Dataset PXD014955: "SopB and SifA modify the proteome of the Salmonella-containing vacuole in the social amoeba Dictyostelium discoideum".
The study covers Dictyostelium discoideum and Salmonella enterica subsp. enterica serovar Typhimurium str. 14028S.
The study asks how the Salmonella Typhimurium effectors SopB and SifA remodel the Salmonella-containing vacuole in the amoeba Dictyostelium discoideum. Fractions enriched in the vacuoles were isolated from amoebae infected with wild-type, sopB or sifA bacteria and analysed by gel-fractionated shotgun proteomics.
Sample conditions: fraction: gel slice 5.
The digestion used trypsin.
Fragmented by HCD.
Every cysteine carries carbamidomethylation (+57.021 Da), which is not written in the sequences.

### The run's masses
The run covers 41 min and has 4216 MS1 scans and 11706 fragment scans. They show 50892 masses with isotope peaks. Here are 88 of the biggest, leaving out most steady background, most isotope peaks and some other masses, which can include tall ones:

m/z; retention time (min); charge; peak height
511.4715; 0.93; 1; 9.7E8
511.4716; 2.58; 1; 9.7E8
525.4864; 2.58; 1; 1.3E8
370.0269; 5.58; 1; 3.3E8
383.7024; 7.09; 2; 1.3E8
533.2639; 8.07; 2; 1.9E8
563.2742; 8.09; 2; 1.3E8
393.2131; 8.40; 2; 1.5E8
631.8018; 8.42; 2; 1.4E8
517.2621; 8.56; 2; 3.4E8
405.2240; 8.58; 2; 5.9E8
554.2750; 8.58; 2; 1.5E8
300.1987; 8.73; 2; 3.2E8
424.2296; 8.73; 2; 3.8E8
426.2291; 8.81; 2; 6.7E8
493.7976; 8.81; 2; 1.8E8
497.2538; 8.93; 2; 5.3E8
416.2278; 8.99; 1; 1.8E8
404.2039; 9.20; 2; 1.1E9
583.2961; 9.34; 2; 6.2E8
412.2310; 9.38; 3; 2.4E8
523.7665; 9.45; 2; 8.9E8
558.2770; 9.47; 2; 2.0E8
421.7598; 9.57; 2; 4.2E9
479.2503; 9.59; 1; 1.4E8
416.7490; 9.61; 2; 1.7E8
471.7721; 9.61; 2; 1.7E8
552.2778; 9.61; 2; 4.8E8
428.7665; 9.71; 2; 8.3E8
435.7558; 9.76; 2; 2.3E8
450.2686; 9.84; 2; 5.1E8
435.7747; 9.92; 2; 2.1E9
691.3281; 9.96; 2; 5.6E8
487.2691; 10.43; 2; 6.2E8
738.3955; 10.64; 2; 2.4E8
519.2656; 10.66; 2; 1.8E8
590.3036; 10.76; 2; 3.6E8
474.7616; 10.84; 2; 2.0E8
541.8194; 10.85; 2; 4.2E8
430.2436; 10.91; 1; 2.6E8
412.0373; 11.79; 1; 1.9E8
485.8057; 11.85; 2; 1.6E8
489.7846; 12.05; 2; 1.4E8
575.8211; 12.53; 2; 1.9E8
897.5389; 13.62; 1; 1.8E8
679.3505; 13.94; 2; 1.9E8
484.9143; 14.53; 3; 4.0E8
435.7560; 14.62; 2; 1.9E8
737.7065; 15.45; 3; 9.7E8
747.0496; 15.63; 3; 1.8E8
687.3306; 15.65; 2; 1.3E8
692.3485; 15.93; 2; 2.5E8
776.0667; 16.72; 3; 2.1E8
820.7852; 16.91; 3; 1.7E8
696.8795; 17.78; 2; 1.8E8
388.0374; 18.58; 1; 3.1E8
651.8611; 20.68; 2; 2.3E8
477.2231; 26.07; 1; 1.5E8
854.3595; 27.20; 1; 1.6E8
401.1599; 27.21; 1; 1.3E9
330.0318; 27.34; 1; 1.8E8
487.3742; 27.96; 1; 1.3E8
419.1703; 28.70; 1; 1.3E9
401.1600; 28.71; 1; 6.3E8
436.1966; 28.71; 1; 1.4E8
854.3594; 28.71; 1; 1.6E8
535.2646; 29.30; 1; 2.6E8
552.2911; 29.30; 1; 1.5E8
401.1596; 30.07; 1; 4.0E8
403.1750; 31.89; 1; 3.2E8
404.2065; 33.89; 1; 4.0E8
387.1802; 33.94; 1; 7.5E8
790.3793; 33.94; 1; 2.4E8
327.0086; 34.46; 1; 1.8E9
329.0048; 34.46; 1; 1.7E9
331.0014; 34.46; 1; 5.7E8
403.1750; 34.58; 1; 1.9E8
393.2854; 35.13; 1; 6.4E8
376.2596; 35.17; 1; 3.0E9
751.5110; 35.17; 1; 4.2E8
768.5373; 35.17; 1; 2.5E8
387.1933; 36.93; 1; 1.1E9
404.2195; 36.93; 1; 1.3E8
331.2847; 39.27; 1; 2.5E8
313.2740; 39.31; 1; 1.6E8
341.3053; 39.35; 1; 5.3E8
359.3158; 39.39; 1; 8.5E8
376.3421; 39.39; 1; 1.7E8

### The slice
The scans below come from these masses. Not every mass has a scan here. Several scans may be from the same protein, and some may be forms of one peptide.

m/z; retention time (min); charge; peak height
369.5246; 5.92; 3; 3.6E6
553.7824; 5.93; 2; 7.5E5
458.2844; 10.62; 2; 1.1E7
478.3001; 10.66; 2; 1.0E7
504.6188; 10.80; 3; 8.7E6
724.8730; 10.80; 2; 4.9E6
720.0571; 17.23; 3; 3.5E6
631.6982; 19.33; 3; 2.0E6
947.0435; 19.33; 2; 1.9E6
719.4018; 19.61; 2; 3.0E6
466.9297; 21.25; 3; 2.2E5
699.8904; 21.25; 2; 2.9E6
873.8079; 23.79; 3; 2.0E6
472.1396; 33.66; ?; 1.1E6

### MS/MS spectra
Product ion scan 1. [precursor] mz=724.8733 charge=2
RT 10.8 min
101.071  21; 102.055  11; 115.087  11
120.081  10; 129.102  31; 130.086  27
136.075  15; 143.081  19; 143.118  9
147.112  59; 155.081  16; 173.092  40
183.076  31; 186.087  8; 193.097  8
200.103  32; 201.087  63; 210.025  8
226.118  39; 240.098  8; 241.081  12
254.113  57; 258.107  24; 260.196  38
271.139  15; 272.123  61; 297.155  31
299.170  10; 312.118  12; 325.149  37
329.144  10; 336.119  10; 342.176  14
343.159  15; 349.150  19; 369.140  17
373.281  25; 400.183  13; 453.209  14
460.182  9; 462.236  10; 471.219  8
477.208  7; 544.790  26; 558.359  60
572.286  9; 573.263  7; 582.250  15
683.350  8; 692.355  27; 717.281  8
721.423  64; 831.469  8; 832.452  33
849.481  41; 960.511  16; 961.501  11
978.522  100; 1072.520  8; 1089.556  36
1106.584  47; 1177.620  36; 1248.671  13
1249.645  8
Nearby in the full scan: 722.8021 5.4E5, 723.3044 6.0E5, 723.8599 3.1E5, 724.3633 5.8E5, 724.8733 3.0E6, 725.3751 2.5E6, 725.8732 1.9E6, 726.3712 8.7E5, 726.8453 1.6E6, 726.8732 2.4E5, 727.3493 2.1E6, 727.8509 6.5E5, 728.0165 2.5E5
Labelled peaks:
* 147.112 = y1 +K
* 260.196 = y2 +L
* 373.281 = y3 +I
* 558.359 = y5 +GQ
* 721.423 = y6 +Y
* 849.481 = y7 +Q
* 978.522 = y8 +E
* 1106.584 = y9 +Q
* 1177.620 = y10 +A
* 201.087 = b2 +EA
* 272.123 = b3 +A
* 343.159 = b4 +A
* 471.219 = b5 +Q
* 129.102 = y1-H2O
* 130.086 = y1-NH3
* 832.452 = y7-NH3
* 960.511 = y8-H2O
* 961.501 = y8-NH3
* 1089.556 = y9-NH3
* 544.790 = y9-H2O++
* 183.076 = b2-H2O
* 254.113 = b3-H2O
* 325.149 = b4-H2O
* 453.209 = b5-H2O
* 582.250 = b6-H2O
* 102.055 = a1
* 173.092 = a2
* 115.087 = int AA-CO
* 143.081 = int AA
* 186.087 = int GQ
* 200.103 = int AQ
* 240.098 = int QE-H2O
* 258.107 = int QE
* 271.139 = int AAQ
* 299.170 = int GQI
* 329.144 = int AQE
* 342.176 = int AAAQ
* 349.150 = int QYG
* 400.183 = int AAQE
* 462.236 = int YGQI
* 477.208 = int QYGQ
* 101.071 = imm. Q
* 136.075 = imm. Y
Best hit: EAAAQEQYGQILK
Confidence: high

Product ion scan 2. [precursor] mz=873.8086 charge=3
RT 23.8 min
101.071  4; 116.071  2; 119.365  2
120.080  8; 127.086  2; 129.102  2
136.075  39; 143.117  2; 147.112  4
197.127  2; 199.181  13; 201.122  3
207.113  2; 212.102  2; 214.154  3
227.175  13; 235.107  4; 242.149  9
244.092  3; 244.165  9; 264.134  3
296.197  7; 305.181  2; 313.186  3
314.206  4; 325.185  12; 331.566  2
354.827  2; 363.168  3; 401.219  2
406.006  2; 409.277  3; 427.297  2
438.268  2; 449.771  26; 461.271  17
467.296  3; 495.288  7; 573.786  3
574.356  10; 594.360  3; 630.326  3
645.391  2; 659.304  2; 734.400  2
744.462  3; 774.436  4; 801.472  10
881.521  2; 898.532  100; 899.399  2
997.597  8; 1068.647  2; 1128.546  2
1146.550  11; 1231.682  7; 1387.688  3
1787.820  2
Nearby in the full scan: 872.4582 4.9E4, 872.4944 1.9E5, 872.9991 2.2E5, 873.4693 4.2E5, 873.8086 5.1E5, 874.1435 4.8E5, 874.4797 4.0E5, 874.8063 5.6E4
Labelled peaks:
* 147.112 = y1 +K
* 305.181 = y3 +GT
* 461.271 = y5 +GV
* 744.462 = y8 +GLI
* 801.472 = y9 +G
* 898.532 = y10 +P
* 449.771 = y10++
* 997.597 = y11 +V
* 1068.647 = y12 +A
* 1231.682 = y13 +Y
* 227.175 = b2 +II
* 314.206 = b3 +S
* 427.297 = b4 +L
* 574.356 = b5 +F
* 645.391 = b6 +A
* 774.436 = b7 +E
* 1146.550 = b10 +ENE
* 1387.688 = b12 +LQ
* 129.102 = y1-H2O
* 116.071 = y2-NH3++
* 881.521 = y10-NH3
* 296.197 = b3-H2O
* 409.277 = b4-H2O
* 1128.546 = b10-H2O
* 199.181 = a2
* 197.127 = int VP
* 201.122 = int IS
* 207.113 = int YA-CO
* 212.102 = int PGG
* 214.154 = int LQ-CO
* 235.107 = int YA
* 242.149 = int LQ
* 244.092 = int EN
* 325.185 = int AVPG
* 438.268 = int PGGLI
* 495.288 = int PGGLIG
* 101.071 = imm. Q
* 120.080 = imm. F
* 136.075 = imm. Y
Best hit: IISLFAEENELQYAVPGGLIGVGTK isolated at M+1
Confidence: high

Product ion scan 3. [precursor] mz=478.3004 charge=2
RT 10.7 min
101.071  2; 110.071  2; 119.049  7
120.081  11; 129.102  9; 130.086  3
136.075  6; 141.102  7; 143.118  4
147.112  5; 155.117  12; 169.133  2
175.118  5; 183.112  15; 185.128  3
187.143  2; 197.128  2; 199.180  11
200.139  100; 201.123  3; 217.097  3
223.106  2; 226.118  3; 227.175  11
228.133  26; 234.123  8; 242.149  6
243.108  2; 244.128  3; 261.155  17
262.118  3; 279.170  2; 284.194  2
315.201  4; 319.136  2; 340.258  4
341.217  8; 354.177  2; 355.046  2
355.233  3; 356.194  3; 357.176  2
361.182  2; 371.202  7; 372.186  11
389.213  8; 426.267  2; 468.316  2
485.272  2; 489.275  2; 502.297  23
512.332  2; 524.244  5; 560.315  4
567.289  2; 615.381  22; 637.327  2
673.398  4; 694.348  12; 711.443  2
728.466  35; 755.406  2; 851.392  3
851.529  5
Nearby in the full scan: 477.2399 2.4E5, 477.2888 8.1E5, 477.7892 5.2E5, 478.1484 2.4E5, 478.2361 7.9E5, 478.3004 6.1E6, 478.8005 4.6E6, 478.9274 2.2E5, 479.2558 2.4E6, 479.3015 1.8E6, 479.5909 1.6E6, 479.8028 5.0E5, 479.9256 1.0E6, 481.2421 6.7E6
Labelled peaks:
* 147.112 = y1 +K
* 261.155 = y2 +N
* 389.213 = y3 +Q
* 502.297 = y4 +L
* 615.381 = y5 +I
* 728.466 = y6 +I
* 228.133 = b2 +NI
* 341.217 = b3 +I
* 129.102 = y1-H2O
* 130.086 = y1-NH3
* 244.128 = y2-NH3
* 371.202 = y3-H2O
* 372.186 = y3-NH3
* 485.272 = y4-NH3
* 711.443 = y6-NH3
* 200.139 = a2
* 199.180 = int II-CO
* 227.175 = int II
* 242.149 = int LQ
* 243.108 = int QN
* 340.258 = int III
* 355.233 = int ILQ
* 356.194 = int LQN
* 468.316 = int IILQ
* 101.071 = imm. Q
Best hit: NIIILQNK
Confidence: high

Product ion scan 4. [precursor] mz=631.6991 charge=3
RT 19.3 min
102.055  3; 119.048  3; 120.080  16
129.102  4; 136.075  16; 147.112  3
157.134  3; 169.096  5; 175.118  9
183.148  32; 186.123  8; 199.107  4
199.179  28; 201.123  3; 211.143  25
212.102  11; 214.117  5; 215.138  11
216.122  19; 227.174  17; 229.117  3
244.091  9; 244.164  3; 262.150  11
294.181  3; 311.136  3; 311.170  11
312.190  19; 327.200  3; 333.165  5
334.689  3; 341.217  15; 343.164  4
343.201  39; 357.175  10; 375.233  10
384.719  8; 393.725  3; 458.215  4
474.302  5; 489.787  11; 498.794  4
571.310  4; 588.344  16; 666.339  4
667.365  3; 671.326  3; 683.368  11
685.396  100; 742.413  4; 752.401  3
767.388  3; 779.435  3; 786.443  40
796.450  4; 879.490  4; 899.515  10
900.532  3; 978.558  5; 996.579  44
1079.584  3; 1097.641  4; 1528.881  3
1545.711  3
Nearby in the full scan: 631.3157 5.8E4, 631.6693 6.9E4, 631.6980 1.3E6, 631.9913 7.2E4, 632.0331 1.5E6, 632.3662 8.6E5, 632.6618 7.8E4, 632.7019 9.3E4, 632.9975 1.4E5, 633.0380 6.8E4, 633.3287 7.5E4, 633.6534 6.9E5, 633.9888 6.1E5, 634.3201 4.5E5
Labelled peaks:
* 175.118 = y1 +R
* 262.150 = y2 +S
* 375.233 = y3 +I
* 474.302 = y4 +V
* 588.344 = y5 +N
* 685.396 = y6 +P
* 343.201 = y6++
* 786.443 = y7 +T
* 393.725 = y7++
* 996.579 = y9 +PL
* 498.794 = y9++
* 227.174 = b2 +LL
* 341.217 = b3 +N
* 683.368 = b6 +VNE
* 796.450 = b7 +L
* 334.689 = y6-NH3++
* 384.719 = y7-H2O++
* 489.787 = y9-H2O++
* 666.339 = b6-NH3
* 879.490 = b8-H2O
* 199.179 = a2
* 183.148 = int PL-CO
* 186.123 = int NV-CO
* 199.107 = int TP
* 201.123 = int IS
* 211.143 = int PL
* 212.102 = int PN
* 214.117 = int NV
* 215.138 = int LT
* 244.091 = int NE
* 294.181 = int LTP-H2O
* 311.170 = int PNV
* 312.190 = int LTP
* 327.200 = int LNV
* 357.175 = int NEL
* 102.055 = imm. E
Best hit: LLNVNELTPLTPNVISR
Confidence: high

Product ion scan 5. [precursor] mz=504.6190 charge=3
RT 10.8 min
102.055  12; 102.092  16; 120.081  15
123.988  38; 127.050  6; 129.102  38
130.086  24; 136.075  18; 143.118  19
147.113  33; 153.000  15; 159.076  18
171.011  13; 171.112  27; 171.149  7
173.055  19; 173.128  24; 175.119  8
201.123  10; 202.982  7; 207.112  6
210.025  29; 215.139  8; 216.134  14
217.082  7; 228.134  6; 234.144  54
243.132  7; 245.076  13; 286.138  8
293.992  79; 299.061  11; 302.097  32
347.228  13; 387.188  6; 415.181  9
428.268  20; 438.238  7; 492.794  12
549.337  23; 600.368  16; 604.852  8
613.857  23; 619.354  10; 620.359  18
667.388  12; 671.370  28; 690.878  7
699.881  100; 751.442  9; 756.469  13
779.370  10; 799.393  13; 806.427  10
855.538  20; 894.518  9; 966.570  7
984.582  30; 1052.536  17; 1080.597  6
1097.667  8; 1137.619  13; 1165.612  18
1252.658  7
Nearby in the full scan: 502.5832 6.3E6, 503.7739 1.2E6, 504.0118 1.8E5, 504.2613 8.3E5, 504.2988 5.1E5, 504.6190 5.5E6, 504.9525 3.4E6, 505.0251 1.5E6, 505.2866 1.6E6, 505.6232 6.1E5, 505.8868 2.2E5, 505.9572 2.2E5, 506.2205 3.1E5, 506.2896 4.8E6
Labelled peaks:
* 147.113 = y1 +K
* 234.144 = y2 +S
* 347.228 = y3 +I
* 600.368 = y6 +PGV
* 756.469 = y7 +R
* 855.538 = y8 +V
* 984.582 = y9 +E
* 492.794 = y9++
* 1097.667 = y10 +I
* 549.337 = y10++
* 613.857 = y11++ +E
* 671.370 = y12++ +D
* 699.881 = y13++ +G
* 171.112 = b2 +IG
* 286.138 = b3 +D
* 415.181 = b4 +E
* 1165.612 = b11
* 129.102 = y1-H2O
* 130.086 = y1-NH3
* 216.134 = y2-H2O
* 215.139 = y4-NH3++
* 966.570 = y9-H2O
* 604.852 = y11-H2O++
* 690.878 = y13-H2O++
* 143.118 = a2
* 387.188 = a4
* 1137.619 = a11
* 173.055 = int GD
* 173.128 = int IS-CO
* 201.123 = int IS
* 217.082 = int DE-CO
* 243.132 = int EI
* 245.076 = int DE
* 302.097 = int GDE
* 102.055 = imm. E
Best hit: IGDEIEVRPGVISK
Confidence: high

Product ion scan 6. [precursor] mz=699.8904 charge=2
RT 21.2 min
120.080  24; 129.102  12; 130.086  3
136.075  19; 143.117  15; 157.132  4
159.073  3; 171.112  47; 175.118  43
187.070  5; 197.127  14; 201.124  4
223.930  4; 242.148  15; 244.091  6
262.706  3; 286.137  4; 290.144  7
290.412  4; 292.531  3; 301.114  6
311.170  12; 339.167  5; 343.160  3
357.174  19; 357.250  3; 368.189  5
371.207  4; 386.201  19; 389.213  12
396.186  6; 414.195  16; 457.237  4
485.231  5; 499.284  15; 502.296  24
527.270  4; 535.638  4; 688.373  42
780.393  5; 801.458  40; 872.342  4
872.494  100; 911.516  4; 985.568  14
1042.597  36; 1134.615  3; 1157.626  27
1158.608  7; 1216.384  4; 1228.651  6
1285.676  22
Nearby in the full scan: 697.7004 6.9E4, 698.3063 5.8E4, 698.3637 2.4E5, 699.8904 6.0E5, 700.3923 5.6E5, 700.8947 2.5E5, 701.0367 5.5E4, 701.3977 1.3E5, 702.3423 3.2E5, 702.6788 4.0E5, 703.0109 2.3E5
Labelled peaks:
* 175.118 = y1 +R
* 290.144 = y2 +D
* 389.213 = y3 +V
* 502.296 = y4 +L
* 688.373 = y5 +W
* 801.458 = y6 +L
* 872.494 = y7 +A
* 985.568 = y8 +I
* 1042.597 = y9 +G
* 1157.626 = y10 +D
* 1228.651 = y11 +A
* 1285.676 = y12 +G
* 171.112 = b2 +IG
* 242.148 = b3 +A
* 357.174 = b4 +D
* 414.195 = b5 +G
* 371.207 = y3-H2O
* 339.167 = b4-H2O
* 396.186 = b5-H2O
* 143.117 = a2
* 386.201 = a5
* 187.070 = int AD
* 244.091 = int GAD
* 286.137 = int DGI
* 301.114 = int GADG
Best hit: IGADGIALWLVDR
Confidence: high

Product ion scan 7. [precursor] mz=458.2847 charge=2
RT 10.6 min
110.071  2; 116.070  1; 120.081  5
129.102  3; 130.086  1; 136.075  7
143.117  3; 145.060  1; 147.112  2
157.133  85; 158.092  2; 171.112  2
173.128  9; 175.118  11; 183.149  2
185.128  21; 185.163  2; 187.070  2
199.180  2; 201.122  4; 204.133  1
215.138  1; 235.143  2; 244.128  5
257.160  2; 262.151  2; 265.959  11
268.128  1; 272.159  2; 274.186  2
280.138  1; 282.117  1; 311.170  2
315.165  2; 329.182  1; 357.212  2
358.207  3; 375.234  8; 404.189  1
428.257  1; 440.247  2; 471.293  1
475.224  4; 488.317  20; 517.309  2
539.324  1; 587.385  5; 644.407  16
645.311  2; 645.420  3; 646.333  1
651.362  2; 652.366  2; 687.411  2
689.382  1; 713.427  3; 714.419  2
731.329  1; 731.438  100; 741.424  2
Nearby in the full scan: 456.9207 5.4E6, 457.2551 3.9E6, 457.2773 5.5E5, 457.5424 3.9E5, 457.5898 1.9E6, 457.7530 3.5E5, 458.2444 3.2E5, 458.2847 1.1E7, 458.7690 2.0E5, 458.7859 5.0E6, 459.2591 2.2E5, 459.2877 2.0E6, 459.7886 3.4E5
Labelled peaks:
* 175.118 = y1 +R
* 274.186 = y2 +V
* 375.234 = y3 +T
* 488.317 = y4 +L
* 587.385 = y5 +V
* 644.407 = y6 +G
* 731.438 = y7 +S
* 185.128 = b2 +AI
* 272.159 = b3 +S
* 329.182 = b4 +G
* 158.092 = y1-NH3
* 257.160 = y2-NH3
* 358.207 = y3-NH3
* 471.293 = y4-NH3
* 713.427 = y7-H2O
* 714.419 = y7-NH3
* 311.170 = b4-H2O
* 157.133 = a2
* 145.060 = int SG
* 173.128 = int IS-CO
* 201.122 = int IS
* 215.138 = int LT
* 244.128 = int SGV
* 357.212 = int ISGV
Best hit: AISGVLTVR
Confidence: high

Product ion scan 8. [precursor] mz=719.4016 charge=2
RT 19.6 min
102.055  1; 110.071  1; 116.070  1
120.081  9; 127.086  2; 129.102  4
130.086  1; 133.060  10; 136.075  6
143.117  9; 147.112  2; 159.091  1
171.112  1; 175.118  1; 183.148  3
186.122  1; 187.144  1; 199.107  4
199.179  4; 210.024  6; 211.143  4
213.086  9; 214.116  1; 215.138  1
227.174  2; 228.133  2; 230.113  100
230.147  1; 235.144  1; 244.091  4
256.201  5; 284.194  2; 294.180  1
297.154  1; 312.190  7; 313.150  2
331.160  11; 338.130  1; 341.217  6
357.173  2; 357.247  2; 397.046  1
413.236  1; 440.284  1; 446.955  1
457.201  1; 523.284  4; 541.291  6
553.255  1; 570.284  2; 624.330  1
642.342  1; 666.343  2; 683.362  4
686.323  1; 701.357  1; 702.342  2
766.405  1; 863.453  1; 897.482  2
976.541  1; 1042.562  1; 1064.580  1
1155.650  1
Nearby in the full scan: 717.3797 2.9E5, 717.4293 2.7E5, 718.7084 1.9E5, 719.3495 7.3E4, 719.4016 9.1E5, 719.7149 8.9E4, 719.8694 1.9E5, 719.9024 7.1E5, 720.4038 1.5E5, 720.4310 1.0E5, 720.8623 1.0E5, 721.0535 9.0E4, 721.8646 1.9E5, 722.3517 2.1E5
Compared with scan 4, this peptide measures about 455.29 Da lighter. Shared peaks include scan 4's b2, b3 and b6. Shifted by that mass: that scan's y5 to 133.060 (y1 here), y6 to 230.113 (y2 here), y7 to 331.160 (y3 here), y9 to 541.291 (y5 here).
Labelled peaks:
* 133.060 = y1 +N
* 230.113 = y2 +P
* 331.160 = y3 +T
* 541.291 = y5 +PL
* 642.342 = y6 +T
* 227.174 = b2 +LL
* 341.217 = b3 +N
* 440.284 = b4 +V
* 683.362 = b6 +NE
* 213.086 = y2-NH3
* 313.150 = y3-H2O
* 523.284 = y5-H2O
* 624.330 = y6-H2O
* 666.343 = b6-NH3
* 976.541 = b9-H2O
* 199.179 = a2
* 171.112 = int TP-CO
* 183.148 = int PL-CO
* 186.122 = int NV-CO
* 187.144 = int LT-CO
* 199.107 = int TP
* 211.143 = int PL
* 214.116 = int NV
* 215.138 = int LT
* 228.133 = int LN
* 244.091 = int NE
* 294.180 = int LTP-H2O
* 312.190 = int LTP
* 357.173 = int NEL
* 413.236 = int TPLT
* 457.201 = int NVNE
* 102.055 = imm. E
Best hit: LLNVNELTPLTPN
Confidence: high

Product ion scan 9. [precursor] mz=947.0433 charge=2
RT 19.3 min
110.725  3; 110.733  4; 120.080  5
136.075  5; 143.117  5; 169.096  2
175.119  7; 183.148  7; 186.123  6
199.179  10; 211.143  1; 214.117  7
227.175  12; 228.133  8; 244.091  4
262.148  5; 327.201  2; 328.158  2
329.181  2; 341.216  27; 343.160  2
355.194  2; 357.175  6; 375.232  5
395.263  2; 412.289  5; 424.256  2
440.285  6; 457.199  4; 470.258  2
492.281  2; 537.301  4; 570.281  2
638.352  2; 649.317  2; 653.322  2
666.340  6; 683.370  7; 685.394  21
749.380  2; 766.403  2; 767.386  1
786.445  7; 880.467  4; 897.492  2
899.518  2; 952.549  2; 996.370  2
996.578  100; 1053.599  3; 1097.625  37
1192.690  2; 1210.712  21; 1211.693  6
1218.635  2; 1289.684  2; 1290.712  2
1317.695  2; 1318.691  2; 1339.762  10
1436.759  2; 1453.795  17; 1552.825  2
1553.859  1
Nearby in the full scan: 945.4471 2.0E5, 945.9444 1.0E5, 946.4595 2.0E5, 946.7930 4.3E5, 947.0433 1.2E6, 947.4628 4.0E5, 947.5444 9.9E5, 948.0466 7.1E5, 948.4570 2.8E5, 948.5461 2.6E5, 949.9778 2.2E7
Same neutral mass as scan 4, at another charge and at about the same time. Shared peaks include scan 4's b3, b6, y1, y2, y3, y6, y7 and y9.
Labelled peaks:
* 175.119 = y1 +R
* 262.148 = y2 +S
* 375.232 = y3 +I
* 685.394 = y6 +PNV
* 786.445 = y7 +T
* 899.518 = y8 +L
* 996.578 = y9 +P
* 1097.625 = y10 +T
* 1210.712 = y11 +L
* 1339.762 = y12 +E
* 1453.795 = y13 +N
* 227.175 = b2 +LL
* 341.216 = b3 +N
* 440.285 = b4 +V
* 683.370 = b6 +NE
* 897.492 = b8 +LT
* 1192.690 = y11-H2O
* 1436.759 = y13-NH3
* 537.301 = b5-NH3
* 666.340 = b6-NH3
* 880.467 = b8-NH3
* 199.179 = a2
* 412.289 = a4
* 183.148 = int PL-CO
* 186.123 = int NV-CO
* 211.143 = int PL
* 214.117 = int NV
* 228.133 = int LN
* 244.091 = int NE
* 327.201 = int LNV
* 328.158 = int NVN
* 343.160 = int VNE
* 357.175 = int NEL
* 424.256 = int PNVI
* 457.199 = int NVNE
Best hit: LLNVNELTPLTPNVISR
Confidence: high

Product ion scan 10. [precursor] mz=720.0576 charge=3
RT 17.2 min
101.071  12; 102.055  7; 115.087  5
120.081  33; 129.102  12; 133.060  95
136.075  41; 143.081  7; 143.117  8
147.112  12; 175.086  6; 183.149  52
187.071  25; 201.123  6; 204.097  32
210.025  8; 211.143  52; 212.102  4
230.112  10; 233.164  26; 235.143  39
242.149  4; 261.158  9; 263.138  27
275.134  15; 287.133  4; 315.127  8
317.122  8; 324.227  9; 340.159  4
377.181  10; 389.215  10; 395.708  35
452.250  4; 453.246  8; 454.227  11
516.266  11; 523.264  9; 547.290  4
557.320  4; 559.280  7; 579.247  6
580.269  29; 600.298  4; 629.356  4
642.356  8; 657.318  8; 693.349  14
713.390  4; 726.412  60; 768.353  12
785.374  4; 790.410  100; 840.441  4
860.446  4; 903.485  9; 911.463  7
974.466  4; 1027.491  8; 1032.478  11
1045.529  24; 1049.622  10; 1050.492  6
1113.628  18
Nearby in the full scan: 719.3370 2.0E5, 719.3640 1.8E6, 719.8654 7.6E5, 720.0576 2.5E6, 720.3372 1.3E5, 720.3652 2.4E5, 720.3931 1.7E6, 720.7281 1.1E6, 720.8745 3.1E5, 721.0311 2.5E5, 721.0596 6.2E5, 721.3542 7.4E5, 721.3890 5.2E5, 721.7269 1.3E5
Labelled peaks:
* 147.112 = y1 +K
* 580.269 = y5
* 693.349 = y6 +I
* 790.410 = y7 +P
* 395.708 = y7++
* 903.485 = y8 +I
* 452.250 = y8++
* 1113.628 = y10 +PI
* 557.320 = y10++
* 261.158 = b2 +FI
* 389.215 = b3 +Q
* 547.290 = b5 +GT
* 860.446 = b8 +IAE
* 1045.529 = b10 +NA
* 129.102 = y1-H2O
* 629.356 = y6-CH4SO
* 726.412 = y7-CH4SO
* 642.356 = b6-H2O
* 713.390 = b7-H2O
* 233.164 = a2
* 287.133 = int QGT
* 315.127 = int AEN
* 324.227 = int PII
* 101.071 = imm. Q
* 102.055 = imm. E
* 120.081 = imm. F
Best hit: FIQGTIAENAPIIPISAQM[+15.9949]K
Confidence: high

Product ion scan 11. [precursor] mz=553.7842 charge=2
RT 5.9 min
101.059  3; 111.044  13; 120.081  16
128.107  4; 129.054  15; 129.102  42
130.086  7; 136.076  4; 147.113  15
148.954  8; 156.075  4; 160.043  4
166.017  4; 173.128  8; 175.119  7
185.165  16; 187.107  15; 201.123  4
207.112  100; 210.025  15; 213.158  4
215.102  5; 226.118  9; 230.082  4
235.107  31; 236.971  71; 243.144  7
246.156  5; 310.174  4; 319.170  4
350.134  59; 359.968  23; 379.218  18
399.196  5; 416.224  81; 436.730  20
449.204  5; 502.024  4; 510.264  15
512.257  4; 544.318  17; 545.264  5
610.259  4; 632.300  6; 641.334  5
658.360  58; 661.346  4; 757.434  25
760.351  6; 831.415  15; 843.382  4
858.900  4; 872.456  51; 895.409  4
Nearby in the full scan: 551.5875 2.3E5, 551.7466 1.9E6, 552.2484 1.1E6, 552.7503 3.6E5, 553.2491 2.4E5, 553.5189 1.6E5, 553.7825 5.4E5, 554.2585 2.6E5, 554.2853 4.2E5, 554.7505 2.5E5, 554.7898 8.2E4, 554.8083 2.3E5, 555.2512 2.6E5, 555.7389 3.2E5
Labelled peaks:
* 175.119 = y1 +R
* 319.170 = y3 +GS
* 416.224 = y4 +P
* 544.318 = y5 +K
* 658.360 = y6 +N
* 757.434 = y7 +V
* 379.218 = y7++
* 872.456 = y8 +D
* 436.730 = y8++
* 510.264 = y9++ +F
* 235.107 = b2 +SF
* 350.134 = b3 +D
* 449.204 = b4 +V
* 399.196 = y4-NH3
* 641.334 = y6-NH3
* 207.112 = a2
* 545.264 = precursor-NH3++
* 187.107 = int DV-CO
* 215.102 = int DV
* 243.144 = int NK
* 120.081 = imm. F
Best hit: SFDVNKPGSR
Confidence: high

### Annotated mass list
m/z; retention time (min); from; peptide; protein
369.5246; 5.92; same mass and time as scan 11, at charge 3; SFDVNKPGSR; eif2s3
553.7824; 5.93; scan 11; SFDVNKPGSR; eif2s3
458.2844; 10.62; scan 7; AISGVLTVR; eif2s3
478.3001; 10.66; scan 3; NIIILQNK; eif2s3
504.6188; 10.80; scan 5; IGDEIEVRPGVISK; eif2s3
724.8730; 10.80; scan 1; EAAAQEQYGQILK; eif2s3
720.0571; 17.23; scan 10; FIQGTIAENAPIIPISAQM[+15.9949]K; eif2s3
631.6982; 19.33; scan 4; LLNVNELTPLTPNVISR; eif2s3
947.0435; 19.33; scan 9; LLNVNELTPLTPNVISR; eif2s3
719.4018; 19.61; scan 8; LLNVNELTPLTPN; eif2s3
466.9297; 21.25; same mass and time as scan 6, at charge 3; IGADGIALWLVDR; L-type lectin-like domain-containing protein (Q8T2J5)
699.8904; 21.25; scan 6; IGADGIALWLVDR; L-type lectin-like domain-containing protein (Q8T2J5)
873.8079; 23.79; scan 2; IISLFAEENELQYAVPGGLIGVGTK isolated at M+1; eif2s3
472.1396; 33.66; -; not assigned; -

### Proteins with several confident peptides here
- Scans 1, 2, 3, 4, 5, 7, 8, 9, 10 and 11: 9 peptides of Eukaryotic translation initiation factor 2 subunit 3 (eif2s3, Q54XD8). These scans cover residues 16-32, 54-62, 178-185, 191-223, 255-264, 284-297 and 312-336 of its 460 residues.